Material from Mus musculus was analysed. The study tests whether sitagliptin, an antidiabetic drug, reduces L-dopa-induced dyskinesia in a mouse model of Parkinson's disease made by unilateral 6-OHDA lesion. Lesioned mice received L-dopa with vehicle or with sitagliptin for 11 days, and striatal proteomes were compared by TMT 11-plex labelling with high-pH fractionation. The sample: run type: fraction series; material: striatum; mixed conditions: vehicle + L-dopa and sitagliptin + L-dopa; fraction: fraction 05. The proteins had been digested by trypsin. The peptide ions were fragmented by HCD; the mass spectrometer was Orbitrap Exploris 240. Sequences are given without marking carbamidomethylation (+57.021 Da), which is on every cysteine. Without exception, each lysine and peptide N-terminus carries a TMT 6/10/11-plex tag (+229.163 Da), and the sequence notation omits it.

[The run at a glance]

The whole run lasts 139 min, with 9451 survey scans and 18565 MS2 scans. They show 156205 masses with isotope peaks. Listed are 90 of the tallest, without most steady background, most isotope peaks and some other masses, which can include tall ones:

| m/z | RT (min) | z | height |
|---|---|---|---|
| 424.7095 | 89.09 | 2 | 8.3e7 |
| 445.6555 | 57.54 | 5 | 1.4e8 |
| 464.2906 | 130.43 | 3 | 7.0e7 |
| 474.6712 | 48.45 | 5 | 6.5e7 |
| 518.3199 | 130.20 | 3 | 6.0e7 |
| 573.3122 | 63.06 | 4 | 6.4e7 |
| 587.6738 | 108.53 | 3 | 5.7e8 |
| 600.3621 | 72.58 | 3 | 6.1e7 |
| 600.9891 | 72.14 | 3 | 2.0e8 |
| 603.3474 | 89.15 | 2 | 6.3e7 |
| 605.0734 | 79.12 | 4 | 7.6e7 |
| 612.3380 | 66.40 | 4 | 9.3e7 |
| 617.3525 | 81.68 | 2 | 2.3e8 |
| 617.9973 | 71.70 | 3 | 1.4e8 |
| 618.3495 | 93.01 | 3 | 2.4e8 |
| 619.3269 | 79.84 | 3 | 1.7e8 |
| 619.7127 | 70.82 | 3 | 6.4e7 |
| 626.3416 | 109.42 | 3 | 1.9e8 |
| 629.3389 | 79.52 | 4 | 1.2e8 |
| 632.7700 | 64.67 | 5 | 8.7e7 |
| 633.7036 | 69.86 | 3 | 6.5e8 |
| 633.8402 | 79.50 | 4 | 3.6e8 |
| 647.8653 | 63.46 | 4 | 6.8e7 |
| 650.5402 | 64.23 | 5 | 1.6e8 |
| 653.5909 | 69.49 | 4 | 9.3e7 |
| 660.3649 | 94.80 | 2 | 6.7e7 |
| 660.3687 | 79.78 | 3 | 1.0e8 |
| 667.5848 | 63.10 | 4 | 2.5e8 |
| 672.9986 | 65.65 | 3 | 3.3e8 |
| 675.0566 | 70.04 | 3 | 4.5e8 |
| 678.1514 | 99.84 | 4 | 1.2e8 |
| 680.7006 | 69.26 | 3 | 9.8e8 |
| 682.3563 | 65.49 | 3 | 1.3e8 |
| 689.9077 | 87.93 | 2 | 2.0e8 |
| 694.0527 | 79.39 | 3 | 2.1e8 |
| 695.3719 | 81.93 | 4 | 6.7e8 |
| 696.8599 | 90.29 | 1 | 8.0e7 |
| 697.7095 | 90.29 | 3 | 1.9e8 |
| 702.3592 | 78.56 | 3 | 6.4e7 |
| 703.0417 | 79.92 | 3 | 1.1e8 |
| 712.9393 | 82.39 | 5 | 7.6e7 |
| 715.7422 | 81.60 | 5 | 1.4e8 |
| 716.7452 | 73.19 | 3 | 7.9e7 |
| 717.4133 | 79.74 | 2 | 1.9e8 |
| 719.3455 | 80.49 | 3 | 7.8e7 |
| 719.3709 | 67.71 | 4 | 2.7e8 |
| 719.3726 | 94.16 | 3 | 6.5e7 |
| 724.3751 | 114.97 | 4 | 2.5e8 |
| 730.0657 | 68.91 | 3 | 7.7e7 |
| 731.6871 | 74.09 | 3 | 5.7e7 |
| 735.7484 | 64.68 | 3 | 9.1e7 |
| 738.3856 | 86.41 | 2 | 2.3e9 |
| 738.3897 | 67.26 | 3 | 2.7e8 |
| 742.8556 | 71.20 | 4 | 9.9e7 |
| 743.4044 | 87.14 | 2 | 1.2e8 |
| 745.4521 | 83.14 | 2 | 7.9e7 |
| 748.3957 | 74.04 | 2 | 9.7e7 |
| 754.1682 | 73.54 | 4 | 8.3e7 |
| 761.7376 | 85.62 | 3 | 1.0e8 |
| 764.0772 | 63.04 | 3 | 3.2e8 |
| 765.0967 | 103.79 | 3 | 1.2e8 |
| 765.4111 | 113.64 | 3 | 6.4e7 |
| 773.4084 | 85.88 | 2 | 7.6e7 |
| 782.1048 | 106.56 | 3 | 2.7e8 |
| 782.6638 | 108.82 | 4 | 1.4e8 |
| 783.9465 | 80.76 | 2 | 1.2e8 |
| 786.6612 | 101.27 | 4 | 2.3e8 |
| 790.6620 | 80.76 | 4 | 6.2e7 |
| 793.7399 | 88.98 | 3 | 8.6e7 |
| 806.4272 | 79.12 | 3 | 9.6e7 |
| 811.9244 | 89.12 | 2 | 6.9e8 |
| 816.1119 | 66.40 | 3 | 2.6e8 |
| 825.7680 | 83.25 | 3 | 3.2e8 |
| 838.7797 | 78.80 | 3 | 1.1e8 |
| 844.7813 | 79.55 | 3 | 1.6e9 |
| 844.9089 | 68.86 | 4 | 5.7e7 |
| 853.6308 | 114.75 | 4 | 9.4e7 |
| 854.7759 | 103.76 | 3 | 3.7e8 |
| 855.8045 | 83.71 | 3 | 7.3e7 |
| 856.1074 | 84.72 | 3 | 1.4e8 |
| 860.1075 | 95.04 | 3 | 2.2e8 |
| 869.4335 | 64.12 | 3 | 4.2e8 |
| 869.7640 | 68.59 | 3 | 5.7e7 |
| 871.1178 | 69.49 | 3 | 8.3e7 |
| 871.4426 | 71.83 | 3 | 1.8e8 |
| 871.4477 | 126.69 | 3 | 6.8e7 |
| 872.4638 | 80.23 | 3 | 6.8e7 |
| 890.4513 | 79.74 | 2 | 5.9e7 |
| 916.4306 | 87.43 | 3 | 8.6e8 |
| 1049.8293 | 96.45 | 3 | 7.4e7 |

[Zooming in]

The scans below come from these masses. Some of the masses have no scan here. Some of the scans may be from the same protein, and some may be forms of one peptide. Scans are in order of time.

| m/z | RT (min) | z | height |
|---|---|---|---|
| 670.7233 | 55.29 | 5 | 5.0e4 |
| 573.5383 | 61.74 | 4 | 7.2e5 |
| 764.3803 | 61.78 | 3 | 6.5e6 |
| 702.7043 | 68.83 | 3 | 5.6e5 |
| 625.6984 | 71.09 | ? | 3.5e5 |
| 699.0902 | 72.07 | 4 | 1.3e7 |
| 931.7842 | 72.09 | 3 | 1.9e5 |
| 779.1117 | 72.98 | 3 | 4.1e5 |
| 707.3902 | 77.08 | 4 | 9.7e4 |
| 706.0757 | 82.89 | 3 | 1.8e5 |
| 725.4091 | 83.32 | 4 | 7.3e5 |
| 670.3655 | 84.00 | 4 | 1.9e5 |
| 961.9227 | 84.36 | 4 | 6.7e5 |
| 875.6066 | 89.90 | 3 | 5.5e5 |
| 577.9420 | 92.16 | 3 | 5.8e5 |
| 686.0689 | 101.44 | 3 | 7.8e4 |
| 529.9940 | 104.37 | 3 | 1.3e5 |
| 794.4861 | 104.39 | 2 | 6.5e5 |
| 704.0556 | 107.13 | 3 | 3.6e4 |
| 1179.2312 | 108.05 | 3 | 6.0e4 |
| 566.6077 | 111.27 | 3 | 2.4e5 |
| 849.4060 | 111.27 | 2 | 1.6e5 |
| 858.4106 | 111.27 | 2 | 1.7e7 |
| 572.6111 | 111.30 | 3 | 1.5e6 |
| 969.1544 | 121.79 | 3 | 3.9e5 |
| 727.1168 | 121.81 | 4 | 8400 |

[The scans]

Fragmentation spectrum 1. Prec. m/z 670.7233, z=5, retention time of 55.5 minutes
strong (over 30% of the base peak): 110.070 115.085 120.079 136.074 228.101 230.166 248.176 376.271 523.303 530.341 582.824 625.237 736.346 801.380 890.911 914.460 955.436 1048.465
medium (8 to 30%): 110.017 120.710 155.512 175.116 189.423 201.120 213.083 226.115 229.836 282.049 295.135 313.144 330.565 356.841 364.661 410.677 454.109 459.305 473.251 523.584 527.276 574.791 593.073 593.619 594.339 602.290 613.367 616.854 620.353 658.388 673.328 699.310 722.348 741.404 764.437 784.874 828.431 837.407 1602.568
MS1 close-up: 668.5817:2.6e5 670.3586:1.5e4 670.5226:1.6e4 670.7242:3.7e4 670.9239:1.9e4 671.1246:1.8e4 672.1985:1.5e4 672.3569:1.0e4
What each peak is: y1 (376.271); y2 (523.303); y3 (594.339); y4 (741.404); y5 (828.431); y7²⁺ (527.276); b2 (473.251); b3 (602.290); b4 (673.328); b5 (801.380); b6 (914.460); b8²⁺ (574.791); b11²⁺ (736.346); b12²⁺ (784.874); b12³⁺ (523.584); b14²⁺ (890.911); b15²⁺ (955.436); b17²⁺ (1048.465); b17³⁺ (699.310); y2-CH4SO (459.305); y3-CH4SO (530.341); y5-CH4SO (764.437); internal LS (201.120); internal PD (213.083); internal PQ (226.115); internal SPQ-H2O (295.135); internal SPQ (313.144); internal PPDEAD (625.237); Imm-H (110.070); Imm-F (120.079); whole tag (230.166)
Interpretation: ENEAQLPHHGEPPDEADLSPQSFAM[Oxidation]K isolated at M+1
Reliability: very likely, 95%
Alternative assignments: -

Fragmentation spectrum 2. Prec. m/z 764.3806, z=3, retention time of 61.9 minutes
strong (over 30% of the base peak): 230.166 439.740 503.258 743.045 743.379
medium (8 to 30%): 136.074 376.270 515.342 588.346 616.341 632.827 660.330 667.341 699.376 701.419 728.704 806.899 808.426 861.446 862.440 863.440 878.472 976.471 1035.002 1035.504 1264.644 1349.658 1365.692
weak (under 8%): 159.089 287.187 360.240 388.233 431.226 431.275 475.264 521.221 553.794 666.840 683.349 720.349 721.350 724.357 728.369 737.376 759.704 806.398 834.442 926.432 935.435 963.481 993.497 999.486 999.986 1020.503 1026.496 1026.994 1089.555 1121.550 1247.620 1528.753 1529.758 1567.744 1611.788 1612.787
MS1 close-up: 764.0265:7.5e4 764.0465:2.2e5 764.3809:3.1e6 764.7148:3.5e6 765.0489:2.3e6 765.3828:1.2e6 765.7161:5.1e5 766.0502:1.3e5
What each peak is: y1 (376.270); y4 (878.472); y4²⁺ (439.740); y5 (993.497); y6²⁺ (553.794); y8 (1264.644); y8²⁺ (632.827); y9 (1365.692); y9²⁺ (683.349); y10 (1528.753); b1 (287.187); b2 (388.233); b3 (503.258); b4 (616.341); b6 (926.432); y2-NH3 (515.342); y3-NH3 (701.419); y4-NH3 (861.446); y4-NH3²⁺ (431.226); y5-NH3 (976.471); y6-NH3 (1089.555); y8-NH3 (1247.620); y11-CH4SO (1611.788); b5-CH4SO (699.376); b6-CH4SO (862.440); b7-CH4SO (963.481); b8-CH4SO (1020.503); b9-CH4SO (1121.550); b11-CH4SO (1349.658); a2 (360.240); a3 (475.264); a4 (588.346); parent-CH4SO³⁺ (743.045); Imm-Y (136.074); Imm-W (159.089); whole tag (230.166); parent-CH4SO³⁺ isotope (743.379); y10 isotope (1529.758); y11-CH4SO isotope (1612.787)
Interpretation: GTDIM[Oxidation]YTGTLDCWRK
Reliability: near certain, 99%
Alternative assignments: -

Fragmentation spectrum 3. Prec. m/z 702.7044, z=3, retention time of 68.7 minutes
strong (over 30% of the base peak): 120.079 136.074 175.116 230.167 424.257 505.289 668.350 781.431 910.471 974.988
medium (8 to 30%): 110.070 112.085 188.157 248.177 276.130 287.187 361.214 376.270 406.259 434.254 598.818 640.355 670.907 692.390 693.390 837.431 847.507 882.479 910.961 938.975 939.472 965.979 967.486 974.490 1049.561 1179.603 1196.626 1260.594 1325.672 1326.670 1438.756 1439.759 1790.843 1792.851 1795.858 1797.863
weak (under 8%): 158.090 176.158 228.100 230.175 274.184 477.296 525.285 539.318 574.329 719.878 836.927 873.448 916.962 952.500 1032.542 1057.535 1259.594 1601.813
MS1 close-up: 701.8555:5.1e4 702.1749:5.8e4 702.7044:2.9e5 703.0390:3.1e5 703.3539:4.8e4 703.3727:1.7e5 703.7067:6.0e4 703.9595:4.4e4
What each peak is: y1 (175.116); y2 (274.184); y3 (361.214); y5 (847.507); y5²⁺ (424.257); y7 (1049.561); y7²⁺ (525.285); y8 (1196.626); y8²⁺ (598.818); y9 (1325.672); y10 (1438.756); y10²⁺ (719.878); y11 (1601.813); y12²⁺ (836.927); b1 (287.187); b2 (434.254); b3 (505.289); b4 (668.350); b5 (781.431); b6 (910.471); b7 (1057.535); b9 (1259.594); b11²⁺ (873.448); b12²⁺ (916.962); y1-NH3 (158.090); y7-NH3 (1032.542); y8-NH3 (1179.603); a2 (406.259); a3 (477.296); a4 (640.355); a6 (882.479); internal KES (574.329); Imm-R-NH3 (112.085); Imm-F (120.079); Imm-Y (136.074); whole tag (230.167); y12²⁺ isotope (837.431); b9 isotope (1260.594); y9 isotope (1326.670); y10 isotope (1439.759)
Interpretation: GFAYIEFSDKESVR
Reliability: near certain, 99%
Alternative assignments: -

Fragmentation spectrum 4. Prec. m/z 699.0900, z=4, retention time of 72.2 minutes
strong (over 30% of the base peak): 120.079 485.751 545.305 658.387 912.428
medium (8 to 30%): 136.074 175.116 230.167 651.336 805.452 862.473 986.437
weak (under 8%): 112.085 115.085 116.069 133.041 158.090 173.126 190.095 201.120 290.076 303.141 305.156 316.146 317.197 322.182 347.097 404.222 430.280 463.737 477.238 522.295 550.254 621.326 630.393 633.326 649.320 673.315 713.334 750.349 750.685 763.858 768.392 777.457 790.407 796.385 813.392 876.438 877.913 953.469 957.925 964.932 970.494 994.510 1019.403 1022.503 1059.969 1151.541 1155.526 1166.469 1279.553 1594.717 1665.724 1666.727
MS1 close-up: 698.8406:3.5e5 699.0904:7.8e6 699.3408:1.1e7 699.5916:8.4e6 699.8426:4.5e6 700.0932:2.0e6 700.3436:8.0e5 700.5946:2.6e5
What each peak is: y1 (175.116); y2 (322.182); y4 (522.295); y5 (651.336); y6²⁺ (404.222); y7 (970.494); y7²⁺ (485.751); y18³⁺ (750.349); b1 (317.197); b2 (430.280); b3 (545.305); b4 (658.387); b5 (805.452); b6 (862.473); b7 (1022.503); b8 (1151.541); b14²⁺ (912.428); y1-NH3 (158.090); y2-NH3 (305.156); y5-H2O (633.326); y6-NH3 (790.407); y7-NH3 (953.469); y7-NH3²⁺ (477.238); y9-NH3 (1155.526); y11-NH3²⁺ (713.334); y12-NH3²⁺ (763.858); y13-NH3²⁺ (813.392); y14-NH3²⁺ (877.913); y15-NH3²⁺ (957.925); y16-NH3²⁺ (986.437); y17-NH3²⁺ (1059.969); a4 (630.393); a5 (777.457); a7 (994.510); internal VT-CO (173.126); internal VT (201.120); internal CE (290.076); internal GCE (347.097); internal YRET (550.254); Imm-R-NH3 (112.085); Imm-F (120.079); Imm-C(cam) (133.041); Imm-Y (136.074); whole tag (230.167); y18³⁺ isotope (750.685)
Interpretation: SLDLFGCEVTNRSDYRETVFR
Reliability: near certain, 99%
Alternative assignments: -

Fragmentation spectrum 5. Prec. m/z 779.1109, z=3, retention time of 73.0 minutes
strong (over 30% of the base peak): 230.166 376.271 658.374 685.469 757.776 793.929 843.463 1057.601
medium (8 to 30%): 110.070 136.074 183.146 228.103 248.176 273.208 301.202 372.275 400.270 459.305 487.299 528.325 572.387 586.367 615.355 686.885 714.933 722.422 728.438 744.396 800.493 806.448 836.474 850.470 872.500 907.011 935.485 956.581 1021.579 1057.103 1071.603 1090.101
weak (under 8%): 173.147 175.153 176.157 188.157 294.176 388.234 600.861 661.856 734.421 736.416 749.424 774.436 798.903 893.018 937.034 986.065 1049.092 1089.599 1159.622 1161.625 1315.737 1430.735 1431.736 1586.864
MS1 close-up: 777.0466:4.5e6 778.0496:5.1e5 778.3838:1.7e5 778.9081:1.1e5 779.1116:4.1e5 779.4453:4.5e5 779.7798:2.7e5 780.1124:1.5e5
What each peak is: y1 (376.271); b1 (301.202); b2 (400.270); b3 (528.325); b4 (615.355); b5 (728.438); b6 (843.463); b7²⁺ (600.861); b8 (1315.737); b8²⁺ (658.374); b9²⁺ (686.885); b10²⁺ (736.416); b11 (1586.864); b11²⁺ (793.929); b12²⁺ (850.470); b13²⁺ (907.011); y2-CH4SO (459.305); y3-CH4SO (572.387); y4-CH4SO (685.469); y5-CH4SO (800.493); y7-CH4SO (956.581); y8-CH4SO (1071.603); a1 (273.208); a2 (372.275); parent-CH4SO³⁺ (757.776); internal LDK (586.367); whole tag (230.166)
Interpretation: AVQSLDKN[Deamidated]GVDLLM[Oxidation]K
Reliability: near certain, 99%
Alternative assignments: -

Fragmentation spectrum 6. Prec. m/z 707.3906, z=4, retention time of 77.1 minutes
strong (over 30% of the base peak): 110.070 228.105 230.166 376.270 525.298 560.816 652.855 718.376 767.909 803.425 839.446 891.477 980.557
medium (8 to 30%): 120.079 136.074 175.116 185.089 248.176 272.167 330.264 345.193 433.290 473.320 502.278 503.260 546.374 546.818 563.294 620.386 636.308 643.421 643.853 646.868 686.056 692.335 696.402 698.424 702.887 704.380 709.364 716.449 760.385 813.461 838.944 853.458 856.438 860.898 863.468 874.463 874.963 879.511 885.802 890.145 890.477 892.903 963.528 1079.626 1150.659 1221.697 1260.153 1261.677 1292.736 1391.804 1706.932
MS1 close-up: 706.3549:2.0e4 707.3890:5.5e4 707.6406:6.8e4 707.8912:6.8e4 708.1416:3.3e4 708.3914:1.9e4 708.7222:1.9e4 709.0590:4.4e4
What each peak is: y1 (175.116); y2 (272.167); y4 (716.449); y5 (879.511); y6 (980.557); y7 (1079.626); y8 (1150.659); y9 (1221.697); y10 (1292.736); y10²⁺ (646.868); y11 (1391.804); y11²⁺ (696.402); y14 (1706.932); b1 (345.193); b3 (563.294); b4 (692.335); b5²⁺ (525.298); b6²⁺ (560.816); b8²⁺ (652.855); b9²⁺ (718.376); b10²⁺ (767.909); b11²⁺ (803.425); b12²⁺ (838.944); b13²⁺ (874.463); y6-NH3 (963.528); b8-H2O²⁺ (643.853); b9-H2O²⁺ (709.364); parent-H2O⁴⁺ (702.887); internal PS (185.089); Imm-F (120.079); Imm-Y (136.074); whole tag (230.166); b12²⁺ isotope (839.446); b13²⁺ isotope (874.963)
Interpretation: N[Deamidated]FAEKAPSMVAAAVTYSKPR
Reliability: near certain, 99%
Alternative assignments: -

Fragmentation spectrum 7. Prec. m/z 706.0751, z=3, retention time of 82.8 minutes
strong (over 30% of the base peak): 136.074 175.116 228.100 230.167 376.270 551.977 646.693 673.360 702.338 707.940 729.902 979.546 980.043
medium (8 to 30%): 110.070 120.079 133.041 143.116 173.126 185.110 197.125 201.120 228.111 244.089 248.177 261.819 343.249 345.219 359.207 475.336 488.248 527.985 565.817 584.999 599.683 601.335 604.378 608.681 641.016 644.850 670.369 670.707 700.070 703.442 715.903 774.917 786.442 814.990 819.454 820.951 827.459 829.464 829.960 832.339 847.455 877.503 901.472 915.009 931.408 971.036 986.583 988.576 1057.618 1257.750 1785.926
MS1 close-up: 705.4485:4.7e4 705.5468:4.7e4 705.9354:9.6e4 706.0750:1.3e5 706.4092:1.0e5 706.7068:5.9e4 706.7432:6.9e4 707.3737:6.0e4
What each peak is: y1 (175.116); y3 (345.219); y10 (986.583); y11 (1057.618); y12²⁺ (707.940); y14²⁺ (814.990); b1 (359.207); b2 (488.248); b4 (702.338); b6²⁺ (565.817); b7²⁺ (601.335); b8²⁺ (644.850); b9²⁺ (673.360); b10²⁺ (729.902); b11²⁺ (786.442); b12²⁺ (829.960); b14²⁺ (915.009); b12-H2O²⁺ (820.951); b13-H2O²⁺ (877.503); parent-H2O³⁺ (700.070); whole tag (230.167)
Interpretation: EEVDKAASGLLSIGLR
Reliability: near certain, 99%
Alternative assignments: -

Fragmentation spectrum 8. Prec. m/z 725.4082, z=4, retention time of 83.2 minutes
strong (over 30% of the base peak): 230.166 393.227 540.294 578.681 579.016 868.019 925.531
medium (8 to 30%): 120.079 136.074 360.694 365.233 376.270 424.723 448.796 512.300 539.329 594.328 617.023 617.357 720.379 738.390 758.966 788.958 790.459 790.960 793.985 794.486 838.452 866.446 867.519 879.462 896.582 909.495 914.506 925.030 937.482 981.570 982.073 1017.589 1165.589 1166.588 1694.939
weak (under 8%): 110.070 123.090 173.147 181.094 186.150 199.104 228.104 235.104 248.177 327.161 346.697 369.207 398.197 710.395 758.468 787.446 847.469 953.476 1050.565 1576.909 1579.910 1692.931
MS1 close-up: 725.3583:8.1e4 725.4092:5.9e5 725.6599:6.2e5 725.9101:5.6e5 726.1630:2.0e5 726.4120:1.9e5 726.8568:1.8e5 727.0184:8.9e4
What each peak is: y1 (376.270); y2 (539.329); y3 (896.582); y3²⁺ (448.796); y6²⁺ (758.468); y7²⁺ (793.985); y8²⁺ (867.519); y8³⁺ (578.681); y9²⁺ (925.030); y9³⁺ (617.023); y10²⁺ (981.570); b1 (393.227); b2 (540.294); b4 (738.390); b5 (866.446); b6 (937.482); b7 (1050.565); b8 (1165.589); b4-H2O (720.379); a1 (365.233); a2 (512.300); a4 (710.395); a5 (838.452); a6 (909.495); internal PT-H2O (181.094); internal PT (199.104); internal PTQ (327.161); internal PTQA (398.197); Imm-F (120.079); Imm-Y (136.074); whole tag (230.166); y8³⁺ isotope (579.016); y9³⁺ isotope (617.357); y7²⁺ isotope (794.486); y8²⁺ isotope (868.019); y10²⁺ isotope (982.073); b8 isotope (1166.588)
Interpretation: YFPTQALN[Deamidated]FAFKDKYK
Reliability: near certain, 99%
Alternative assignments: -

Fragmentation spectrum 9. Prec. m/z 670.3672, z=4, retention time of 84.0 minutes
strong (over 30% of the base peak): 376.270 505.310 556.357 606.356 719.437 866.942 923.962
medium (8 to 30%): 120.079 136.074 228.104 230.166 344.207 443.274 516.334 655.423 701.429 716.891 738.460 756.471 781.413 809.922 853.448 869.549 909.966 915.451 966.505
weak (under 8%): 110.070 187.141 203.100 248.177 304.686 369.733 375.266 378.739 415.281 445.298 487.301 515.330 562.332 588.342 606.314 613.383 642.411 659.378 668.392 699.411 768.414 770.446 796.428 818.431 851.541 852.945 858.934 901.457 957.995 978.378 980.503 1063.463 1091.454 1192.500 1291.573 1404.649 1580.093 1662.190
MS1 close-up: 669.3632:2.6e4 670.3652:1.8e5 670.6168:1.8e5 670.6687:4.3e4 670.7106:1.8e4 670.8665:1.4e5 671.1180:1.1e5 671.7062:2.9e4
What each peak is: y1 (376.270); y2 (505.310); y3 (606.356); y4 (719.437); b1 (344.207); b2 (443.274); b3 (556.357); b4 (655.423); b5 (756.471); b6 (869.549); b9²⁺ (659.378); b10²⁺ (716.891); b11²⁺ (781.413); b12²⁺ (809.922); b13²⁺ (866.942); b14²⁺ (923.962); b15²⁺ (980.503); y2-H2O (487.301); y3-H2O (588.342); y4-H2O (701.429); b5-H2O (738.460); b6-H2O (851.541); b14-NH3²⁺ (915.451); a2 (415.281); Imm-Y (136.074); whole tag (230.166)
Interpretation: NVLVTLYERDEGNNLLTEK
Reliability: near certain, 99%
Alternative assignments: -

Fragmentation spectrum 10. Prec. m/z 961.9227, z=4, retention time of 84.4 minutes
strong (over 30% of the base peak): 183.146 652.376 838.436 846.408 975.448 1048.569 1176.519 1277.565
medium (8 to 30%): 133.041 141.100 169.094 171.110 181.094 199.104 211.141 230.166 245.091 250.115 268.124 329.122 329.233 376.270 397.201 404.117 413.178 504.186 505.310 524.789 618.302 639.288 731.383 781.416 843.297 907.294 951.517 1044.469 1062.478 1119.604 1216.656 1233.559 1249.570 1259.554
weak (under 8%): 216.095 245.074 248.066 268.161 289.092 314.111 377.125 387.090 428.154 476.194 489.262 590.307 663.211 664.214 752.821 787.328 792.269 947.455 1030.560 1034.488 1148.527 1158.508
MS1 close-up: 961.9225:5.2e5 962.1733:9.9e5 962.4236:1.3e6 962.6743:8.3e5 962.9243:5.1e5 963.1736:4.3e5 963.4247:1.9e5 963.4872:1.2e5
What each peak is: y1 (376.270); y2 (505.310); y3 (652.376); y4 (781.416); y5 (838.436); y6 (951.517); y7 (1048.569); y7²⁺ (524.789); y8 (1119.604); y9 (1216.656); b1 (329.233); b2 (489.262); b3 (618.302); b4 (731.383); b5 (846.408); b6 (975.448); b7 (1062.478); b8 (1176.519); b9 (1277.565); y7-H2O (1030.560); b7-H2O (1044.469); b8-H2O (1158.508); b9-H2O (1259.554); a3 (590.307); a6 (947.455); a7 (1034.488); a8 (1148.527); a9 (1249.570); internal PA-CO (141.100); internal PA (169.094); internal IG (171.110); internal TP-H2O (181.094); internal PI-CO (183.146); internal TP (199.104); internal PI (211.141); internal NT (216.095); internal DE (245.074); internal PM[Oxidation] (245.091); internal SC (248.066); internal PIG (268.161); internal CQ (289.092); internal CPA (329.122); internal PIGE (397.201); internal CQD (404.117); internal PM[Oxidation]CV (504.186); internal PM[Oxidation]CVC (664.214); internal PM[Oxidation]CVCQ (792.269); Imm-C(cam) (133.041); whole tag (230.166)
Interpretation: VCELDESNTPM[Oxidation]CVCQDPTSCPAPIGEFEK
Reliability: near certain, 99%
Alternative assignments: -

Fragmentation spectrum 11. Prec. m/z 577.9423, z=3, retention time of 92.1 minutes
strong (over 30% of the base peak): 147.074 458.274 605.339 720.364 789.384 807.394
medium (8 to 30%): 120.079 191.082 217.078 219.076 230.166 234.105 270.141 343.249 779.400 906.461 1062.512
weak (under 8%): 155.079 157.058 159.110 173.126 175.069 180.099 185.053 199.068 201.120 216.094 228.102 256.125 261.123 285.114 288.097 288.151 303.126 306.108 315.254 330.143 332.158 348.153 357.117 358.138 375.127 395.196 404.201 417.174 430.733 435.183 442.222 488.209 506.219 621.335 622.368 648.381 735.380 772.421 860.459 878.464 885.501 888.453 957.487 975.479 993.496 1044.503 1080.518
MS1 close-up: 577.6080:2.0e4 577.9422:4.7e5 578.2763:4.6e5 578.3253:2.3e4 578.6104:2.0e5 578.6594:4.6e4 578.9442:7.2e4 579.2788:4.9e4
What each peak is: y1 (147.074); y2 (234.105); b1 (343.249); b2 (458.274); b3 (605.339); b4 (720.364); b5 (807.394); b6 (906.461); b7 (993.496); b8 (1080.518); y2-H2O (216.094); y2-NH3 (217.078); y3-H2O (303.126); b5-H2O (789.384); b6-H2O (888.453); b7-H2O (975.479); b8-H2O (1062.512); a1 (315.254); a5 (779.400); a6 (878.464); internal SS-H2O (157.058); internal SI-CO (173.126); internal SS (175.069); internal M[Oxidation]A-CO (191.082); internal SI (201.120); internal M[Oxidation]A (219.076); internal IM[Oxidation] (261.123); internal SSI-H2O (270.141); internal M[Oxidation]AS-H2O (288.097); internal SSI (288.151); internal M[Oxidation]AS (306.108); internal SIM[Oxidation]-H2O (330.143); internal IM[Oxidation]A (332.158); internal SIM[Oxidation] (348.153); internal SSIM[Oxidation] (435.183); Imm-F (120.079); whole tag (230.166)
Interpretation: IDFDSVSSIM[Oxidation]ASSQ
Reliability: near certain, 99%
Alternative assignments: -

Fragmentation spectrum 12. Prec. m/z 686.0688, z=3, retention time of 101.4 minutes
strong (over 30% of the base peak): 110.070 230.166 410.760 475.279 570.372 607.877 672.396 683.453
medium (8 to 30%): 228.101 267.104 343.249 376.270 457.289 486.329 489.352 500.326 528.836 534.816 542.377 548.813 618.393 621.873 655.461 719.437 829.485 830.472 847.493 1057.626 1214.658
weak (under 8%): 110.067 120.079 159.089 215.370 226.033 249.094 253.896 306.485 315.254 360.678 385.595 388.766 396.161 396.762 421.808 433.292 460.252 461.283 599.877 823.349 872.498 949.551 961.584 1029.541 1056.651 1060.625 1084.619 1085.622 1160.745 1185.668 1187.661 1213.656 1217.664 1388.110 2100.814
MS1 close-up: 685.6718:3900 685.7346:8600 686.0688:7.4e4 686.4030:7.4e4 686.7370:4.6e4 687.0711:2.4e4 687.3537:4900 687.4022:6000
What each peak is: y1 (376.270); y2 (489.352); y3 (618.393); y4 (719.437); y5 (847.493); b1 (343.249); b2 (457.289); b3 (570.372); b4 (683.453); b5²⁺ (410.760); b6 (949.551); b6²⁺ (475.279); b7²⁺ (548.813); y5-H2O (829.485); y5-NH3 (830.472); a1 (315.254); a3 (542.377); a4 (655.461); internal HE-H2O (249.094); internal HE (267.104); Imm-H (110.070); Imm-F (120.079); whole tag (230.166)
Interpretation: LNLLHEFLQTEIK
Reliability: near certain, 99%
Alternative assignments: -

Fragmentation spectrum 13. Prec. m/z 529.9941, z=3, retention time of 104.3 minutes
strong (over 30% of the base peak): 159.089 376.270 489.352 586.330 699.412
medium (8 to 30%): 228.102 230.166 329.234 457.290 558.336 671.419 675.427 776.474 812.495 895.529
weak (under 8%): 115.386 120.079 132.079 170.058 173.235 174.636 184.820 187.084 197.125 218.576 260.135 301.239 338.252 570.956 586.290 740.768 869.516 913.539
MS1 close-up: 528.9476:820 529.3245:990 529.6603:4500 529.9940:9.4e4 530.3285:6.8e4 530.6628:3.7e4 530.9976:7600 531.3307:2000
What each peak is: y1 (376.270); y2 (489.352); y3 (675.427); y4 (776.474); b1 (329.234); b2 (457.290); b3 (586.330); b4 (699.412); b5 (812.495); b6 (913.539); b6-H2O (895.529); a1 (301.239); a3 (558.336); a4 (671.419); Imm-W (159.089); whole tag (230.166)
Interpretation: VQEIITWLK
Reliability: near certain, 99%
Alternative assignments: -

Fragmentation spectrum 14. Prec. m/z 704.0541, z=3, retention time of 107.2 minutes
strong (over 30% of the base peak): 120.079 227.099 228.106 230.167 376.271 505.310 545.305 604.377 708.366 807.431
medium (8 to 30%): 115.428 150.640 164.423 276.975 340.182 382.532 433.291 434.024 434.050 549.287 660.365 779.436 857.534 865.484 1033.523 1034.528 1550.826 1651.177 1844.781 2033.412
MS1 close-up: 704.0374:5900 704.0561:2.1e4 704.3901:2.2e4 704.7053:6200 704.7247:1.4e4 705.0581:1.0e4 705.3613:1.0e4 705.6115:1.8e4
What each peak is: y1 (376.271); y2 (505.310); y3 (604.377); y5 (865.484); b3 (545.305); b4 (708.366); b5 (807.431); b7 (1033.523); a5 (779.436); internal PE (227.099); internal PEI (340.182); Imm-F (120.079); whole tag (230.167)
Interpretation: VSEYVPEIVNFVQ[Deamidated]K
Reliability: near certain, 99%
Alternative assignments: -

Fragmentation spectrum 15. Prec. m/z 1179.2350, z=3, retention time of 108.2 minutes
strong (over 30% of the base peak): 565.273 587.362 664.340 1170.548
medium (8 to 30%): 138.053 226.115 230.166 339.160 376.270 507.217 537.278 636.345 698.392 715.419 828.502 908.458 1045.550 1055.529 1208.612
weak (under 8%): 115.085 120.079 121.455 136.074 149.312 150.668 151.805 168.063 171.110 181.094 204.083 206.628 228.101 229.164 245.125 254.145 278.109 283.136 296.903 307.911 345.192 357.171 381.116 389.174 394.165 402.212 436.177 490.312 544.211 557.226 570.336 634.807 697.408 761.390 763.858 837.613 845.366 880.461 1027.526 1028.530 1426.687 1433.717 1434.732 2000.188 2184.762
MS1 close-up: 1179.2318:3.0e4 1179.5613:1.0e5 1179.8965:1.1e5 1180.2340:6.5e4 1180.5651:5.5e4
What each peak is: y1 (376.270); y2 (490.312); y3 (587.362); y4 (715.419); y5 (828.502); y7 (1045.550); y8 (1208.612); y10 (1433.717); b1 (345.192); b2 (402.212); b3 (565.273); b4 (664.340); b5 (761.390); b6 (908.458); b7 (1055.529); b8 (1170.548); y3-NH3 (570.336); y4-H2O (697.408); y4-NH3 (698.392); y7-NH3 (1028.530); a3 (537.278); a4 (636.345); a6 (880.461); a7 (1027.526); internal PQ (226.115); internal PF (245.125); internal YN (278.109); internal GPQ (283.136); internal PTGT (357.171); internal YGC (381.116); internal PQY (389.174); internal PFFD (507.217); Imm-F (120.079); Imm-Y (136.074); whole tag (230.166); y10 isotope (1434.732)
Interpretation: DGYVPFFDPTGTIYNEGPQYGCIQPNK
Reliability: near certain, 99%
Alternative assignments: -

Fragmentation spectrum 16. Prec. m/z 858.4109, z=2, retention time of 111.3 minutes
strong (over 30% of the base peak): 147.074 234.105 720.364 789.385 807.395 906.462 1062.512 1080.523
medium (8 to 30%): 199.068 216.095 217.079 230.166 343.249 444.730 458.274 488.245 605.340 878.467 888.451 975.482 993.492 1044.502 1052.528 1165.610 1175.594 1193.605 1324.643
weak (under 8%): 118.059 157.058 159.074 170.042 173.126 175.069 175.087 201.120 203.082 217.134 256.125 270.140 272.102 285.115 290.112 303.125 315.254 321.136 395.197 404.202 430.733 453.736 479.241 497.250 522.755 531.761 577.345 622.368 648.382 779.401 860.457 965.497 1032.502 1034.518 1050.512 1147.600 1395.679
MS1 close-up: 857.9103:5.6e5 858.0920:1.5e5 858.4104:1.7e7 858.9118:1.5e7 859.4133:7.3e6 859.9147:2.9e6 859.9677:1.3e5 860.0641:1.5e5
Compared with scan 11, the neutral mass is about 16.00 Da lighter. Recurring here: scan 11's b3, b4, b5, b6, b7, b8, y1 and y2.
What each peak is: y1 (147.074); y2 (234.105); y3 (321.136); b1 (343.249); b2 (458.274); b3 (605.340); b4 (720.364); b5 (807.395); b6 (906.462); b7 (993.492); b8 (1080.523); b9 (1193.605); b10 (1324.643); b11 (1395.679); y2-H2O (216.095); y2-NH3 (217.079); y3-H2O (303.125); b5-H2O (789.385); b6-H2O (888.451); b7-H2O (975.482); b8-H2O (1062.512); b9-H2O (1175.594); a1 (315.254); a3 (577.345); a5 (779.401); a6 (878.467); a7 (965.497); a8 (1052.528); a9 (1165.610); internal SS-H2O (157.058); internal AS (159.074); internal SI-CO (173.126); internal SS (175.069); internal MA-CO (175.087); internal SI (201.120); internal MA (203.082); internal MAS-H2O (272.102); internal MAS (290.112); whole tag (230.166)
Interpretation: IDFDSVSSIMASSQ
Reliability: near certain, 99%
Alternative assignments: -

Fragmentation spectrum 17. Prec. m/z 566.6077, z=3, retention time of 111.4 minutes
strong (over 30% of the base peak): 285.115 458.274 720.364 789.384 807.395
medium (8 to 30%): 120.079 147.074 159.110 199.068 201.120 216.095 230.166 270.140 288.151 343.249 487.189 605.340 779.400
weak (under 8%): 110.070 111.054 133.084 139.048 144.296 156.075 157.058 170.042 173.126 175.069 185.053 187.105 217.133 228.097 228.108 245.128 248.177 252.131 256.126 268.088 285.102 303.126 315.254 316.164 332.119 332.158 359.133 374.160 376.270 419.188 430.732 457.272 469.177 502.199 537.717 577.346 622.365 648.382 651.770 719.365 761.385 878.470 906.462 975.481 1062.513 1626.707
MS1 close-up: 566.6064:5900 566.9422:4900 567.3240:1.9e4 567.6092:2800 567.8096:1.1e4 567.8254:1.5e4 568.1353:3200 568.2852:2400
Compared with scan 16, this peptide measures about 18.01 Da lighter. The peaks in common include scan 16's b1, b2, b3, b4, b5, b6 and y1. Moved by the same mass: that scan's y2 to 216.095, y3 to 303.126.
What each peak is: y1 (147.074); y2 (216.095); y3 (303.126); y4 (374.160); b1 (343.249); b2 (458.274); b3 (605.340); b4 (720.364); b5 (807.395); b6 (906.462); y2-NH3 (199.068); y3-H2O (285.115); y5-H2O (487.189); b5-H2O (789.384); b7-H2O (975.481); b8-H2O (1062.513); a1 (315.254); a3 (577.346); a5 (779.400); a6 (878.470); internal SS[Dehydrated]-H2O (139.048); internal SS[Dehydrated] (157.058); internal SV-CO (159.110); internal SI-CO (173.126); internal SS (175.069); internal SV (187.105); internal SI (201.120); internal IM-CO (217.133); internal IM (245.128); internal SSI-H2O (270.140); internal SSI (288.151); internal IMA (316.164); internal SIM (332.158); internal MASS[Dehydrated] (359.133); internal SSIM (419.188); Imm-F (120.079); whole tag (230.166)
Interpretation: IDFDSVSSIMASS[Dehydrated]Q
Reliability: very likely, 85%
Alternative assignments: -

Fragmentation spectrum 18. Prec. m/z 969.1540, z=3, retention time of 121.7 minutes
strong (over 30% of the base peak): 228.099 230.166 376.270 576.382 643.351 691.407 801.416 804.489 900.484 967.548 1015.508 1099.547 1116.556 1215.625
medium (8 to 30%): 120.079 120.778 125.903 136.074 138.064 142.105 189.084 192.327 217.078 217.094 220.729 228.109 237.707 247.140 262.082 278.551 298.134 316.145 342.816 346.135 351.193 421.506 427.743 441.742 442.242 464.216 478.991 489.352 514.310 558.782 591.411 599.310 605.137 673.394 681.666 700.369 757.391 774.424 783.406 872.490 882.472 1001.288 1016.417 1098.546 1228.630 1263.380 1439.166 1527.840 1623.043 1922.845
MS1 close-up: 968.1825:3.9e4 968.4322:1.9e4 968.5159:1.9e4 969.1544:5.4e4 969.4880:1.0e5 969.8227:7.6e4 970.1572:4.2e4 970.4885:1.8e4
What each peak is: y1 (376.270); y2 (489.352); y3 (576.382); y4 (691.407); y5 (804.489); y6 (967.548); y8 (1228.630); b3 (514.310); b4 (643.351); b5 (700.369); b6 (801.416); b7 (900.484); b8 (1015.508); b9 (1116.556); b10 (1215.625); y4-H2O (673.394); b6-H2O (783.406); b7-H2O (882.472); b9-H2O (1098.546); a7 (872.490); internal DT-CO (189.084); internal DT (217.078); internal VF (247.140); internal CT (262.082); internal TVD-H2O (298.134); internal TVD (316.145); Imm-F (120.079); Imm-Y (136.074); whole tag (230.166)
Interpretation: VNAEGTVDTVFSEVCTYLDSLK
Reliability: near certain, 99%
Alternative assignments: -

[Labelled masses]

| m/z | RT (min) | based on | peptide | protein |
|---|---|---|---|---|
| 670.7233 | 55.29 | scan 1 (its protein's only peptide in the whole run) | ENEAQLPHHGEPPDEADLSPQSFAM[Oxidation]K isolated at M+1 | Xrn1 (rests on one peptide) |
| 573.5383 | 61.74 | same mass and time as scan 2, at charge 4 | GTDIM[Oxidation]YTGTLDCWRK | Slc25a5 |
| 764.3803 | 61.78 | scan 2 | GTDIM[Oxidation]YTGTLDCWRK | Slc25a5 |
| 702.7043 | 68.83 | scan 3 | GFAYIEFSDKESVR | Pabpn1 |
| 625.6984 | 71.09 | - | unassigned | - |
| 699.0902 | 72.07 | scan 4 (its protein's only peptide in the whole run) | SLDLFGCEVTNRSDYRETVFR | Anp32b (rests on one peptide) |
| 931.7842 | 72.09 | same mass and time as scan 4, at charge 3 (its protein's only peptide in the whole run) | SLDLFGCEVTNRSDYRETVFR | Anp32b (rests on one peptide) |
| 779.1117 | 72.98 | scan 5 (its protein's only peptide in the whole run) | AVQSLDKN[Deamidated]GVDLLM[Oxidation]K | Arpc5 (rests on one peptide) |
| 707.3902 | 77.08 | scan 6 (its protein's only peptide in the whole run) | N[Deamidated]FAEKAPSMVAAAVTYSKPR | Atp5mg (rests on one peptide) |
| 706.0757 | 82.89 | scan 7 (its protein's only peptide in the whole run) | EEVDKAASGLLSIGLR | Acsf2 (rests on one peptide) |
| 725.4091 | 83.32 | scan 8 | YFPTQALN[Deamidated]FAFKDKYK | Slc25a5 (or a close relative) |
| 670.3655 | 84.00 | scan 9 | NVLVTLYERDEGNNLLTEK | Sparc |
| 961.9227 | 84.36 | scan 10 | VCELDESNTPM[Oxidation]CVCQDPTSCPAPIGEFEK | Sparc |
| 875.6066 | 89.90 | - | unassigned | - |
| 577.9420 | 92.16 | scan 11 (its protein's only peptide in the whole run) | IDFDSVSSIM[Oxidation]ASSQ | Eif3k (rests on one peptide) |
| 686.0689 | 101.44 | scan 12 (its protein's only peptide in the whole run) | LNLLHEFLQTEIK | Dnmt1 (rests on one peptide) |
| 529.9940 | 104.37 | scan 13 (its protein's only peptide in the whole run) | VQEIITWLK | Xrn1 (rests on one peptide) |
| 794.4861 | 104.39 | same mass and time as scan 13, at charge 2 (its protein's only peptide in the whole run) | VQEIITWLK | Xrn1 (rests on one peptide) |
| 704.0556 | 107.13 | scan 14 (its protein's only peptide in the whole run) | VSEYVPEIVNFVQ[Deamidated]K | Cars1 (rests on one peptide) |
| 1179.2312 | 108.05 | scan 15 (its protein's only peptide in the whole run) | DGYVPFFDPTGTIYNEGPQYGCIQPNK | Fras1 (rests on one peptide) |
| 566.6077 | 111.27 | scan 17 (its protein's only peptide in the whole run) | IDFDSVSSIMASS[Dehydrated]Q | Eif3k (rests on one peptide) |
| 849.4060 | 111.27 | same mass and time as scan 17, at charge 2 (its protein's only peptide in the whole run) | IDFDSVSSIMASS[Dehydrated]Q | Eif3k (rests on one peptide) |
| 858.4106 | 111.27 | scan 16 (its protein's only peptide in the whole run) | IDFDSVSSIMASSQ | Eif3k (rests on one peptide) |
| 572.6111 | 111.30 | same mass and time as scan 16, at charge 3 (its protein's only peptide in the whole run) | IDFDSVSSIMASSQ | Eif3k (rests on one peptide) |
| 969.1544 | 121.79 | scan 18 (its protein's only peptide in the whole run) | VNAEGTVDTVFSEVCTYLDSLK | Ak1 (rests on one peptide) |
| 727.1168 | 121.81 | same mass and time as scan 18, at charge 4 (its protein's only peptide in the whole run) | VNAEGTVDTVFSEVCTYLDSLK | Ak1 (rests on one peptide) |

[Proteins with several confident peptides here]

- Scans 1 and 13: 2 peptides of 5'-3' exoribonuclease 1 (Xrn1, P97789). These scans cover residues 1027-1035 and 1364-1389 of its 1719 residues.
- Scans 2 and 8: 2 peptides of ADP/ATP translocase 2 (Slc25a5, P51881). These scans cover residues 81-96 and 246-260 of its 298 residues. 1 of the peptides could also come from a close relative.
- Scans 9 and 10: 2 peptides of SPARC (Sparc, P07214). These scans cover residues 81-109 and 172-190 of its 302 residues.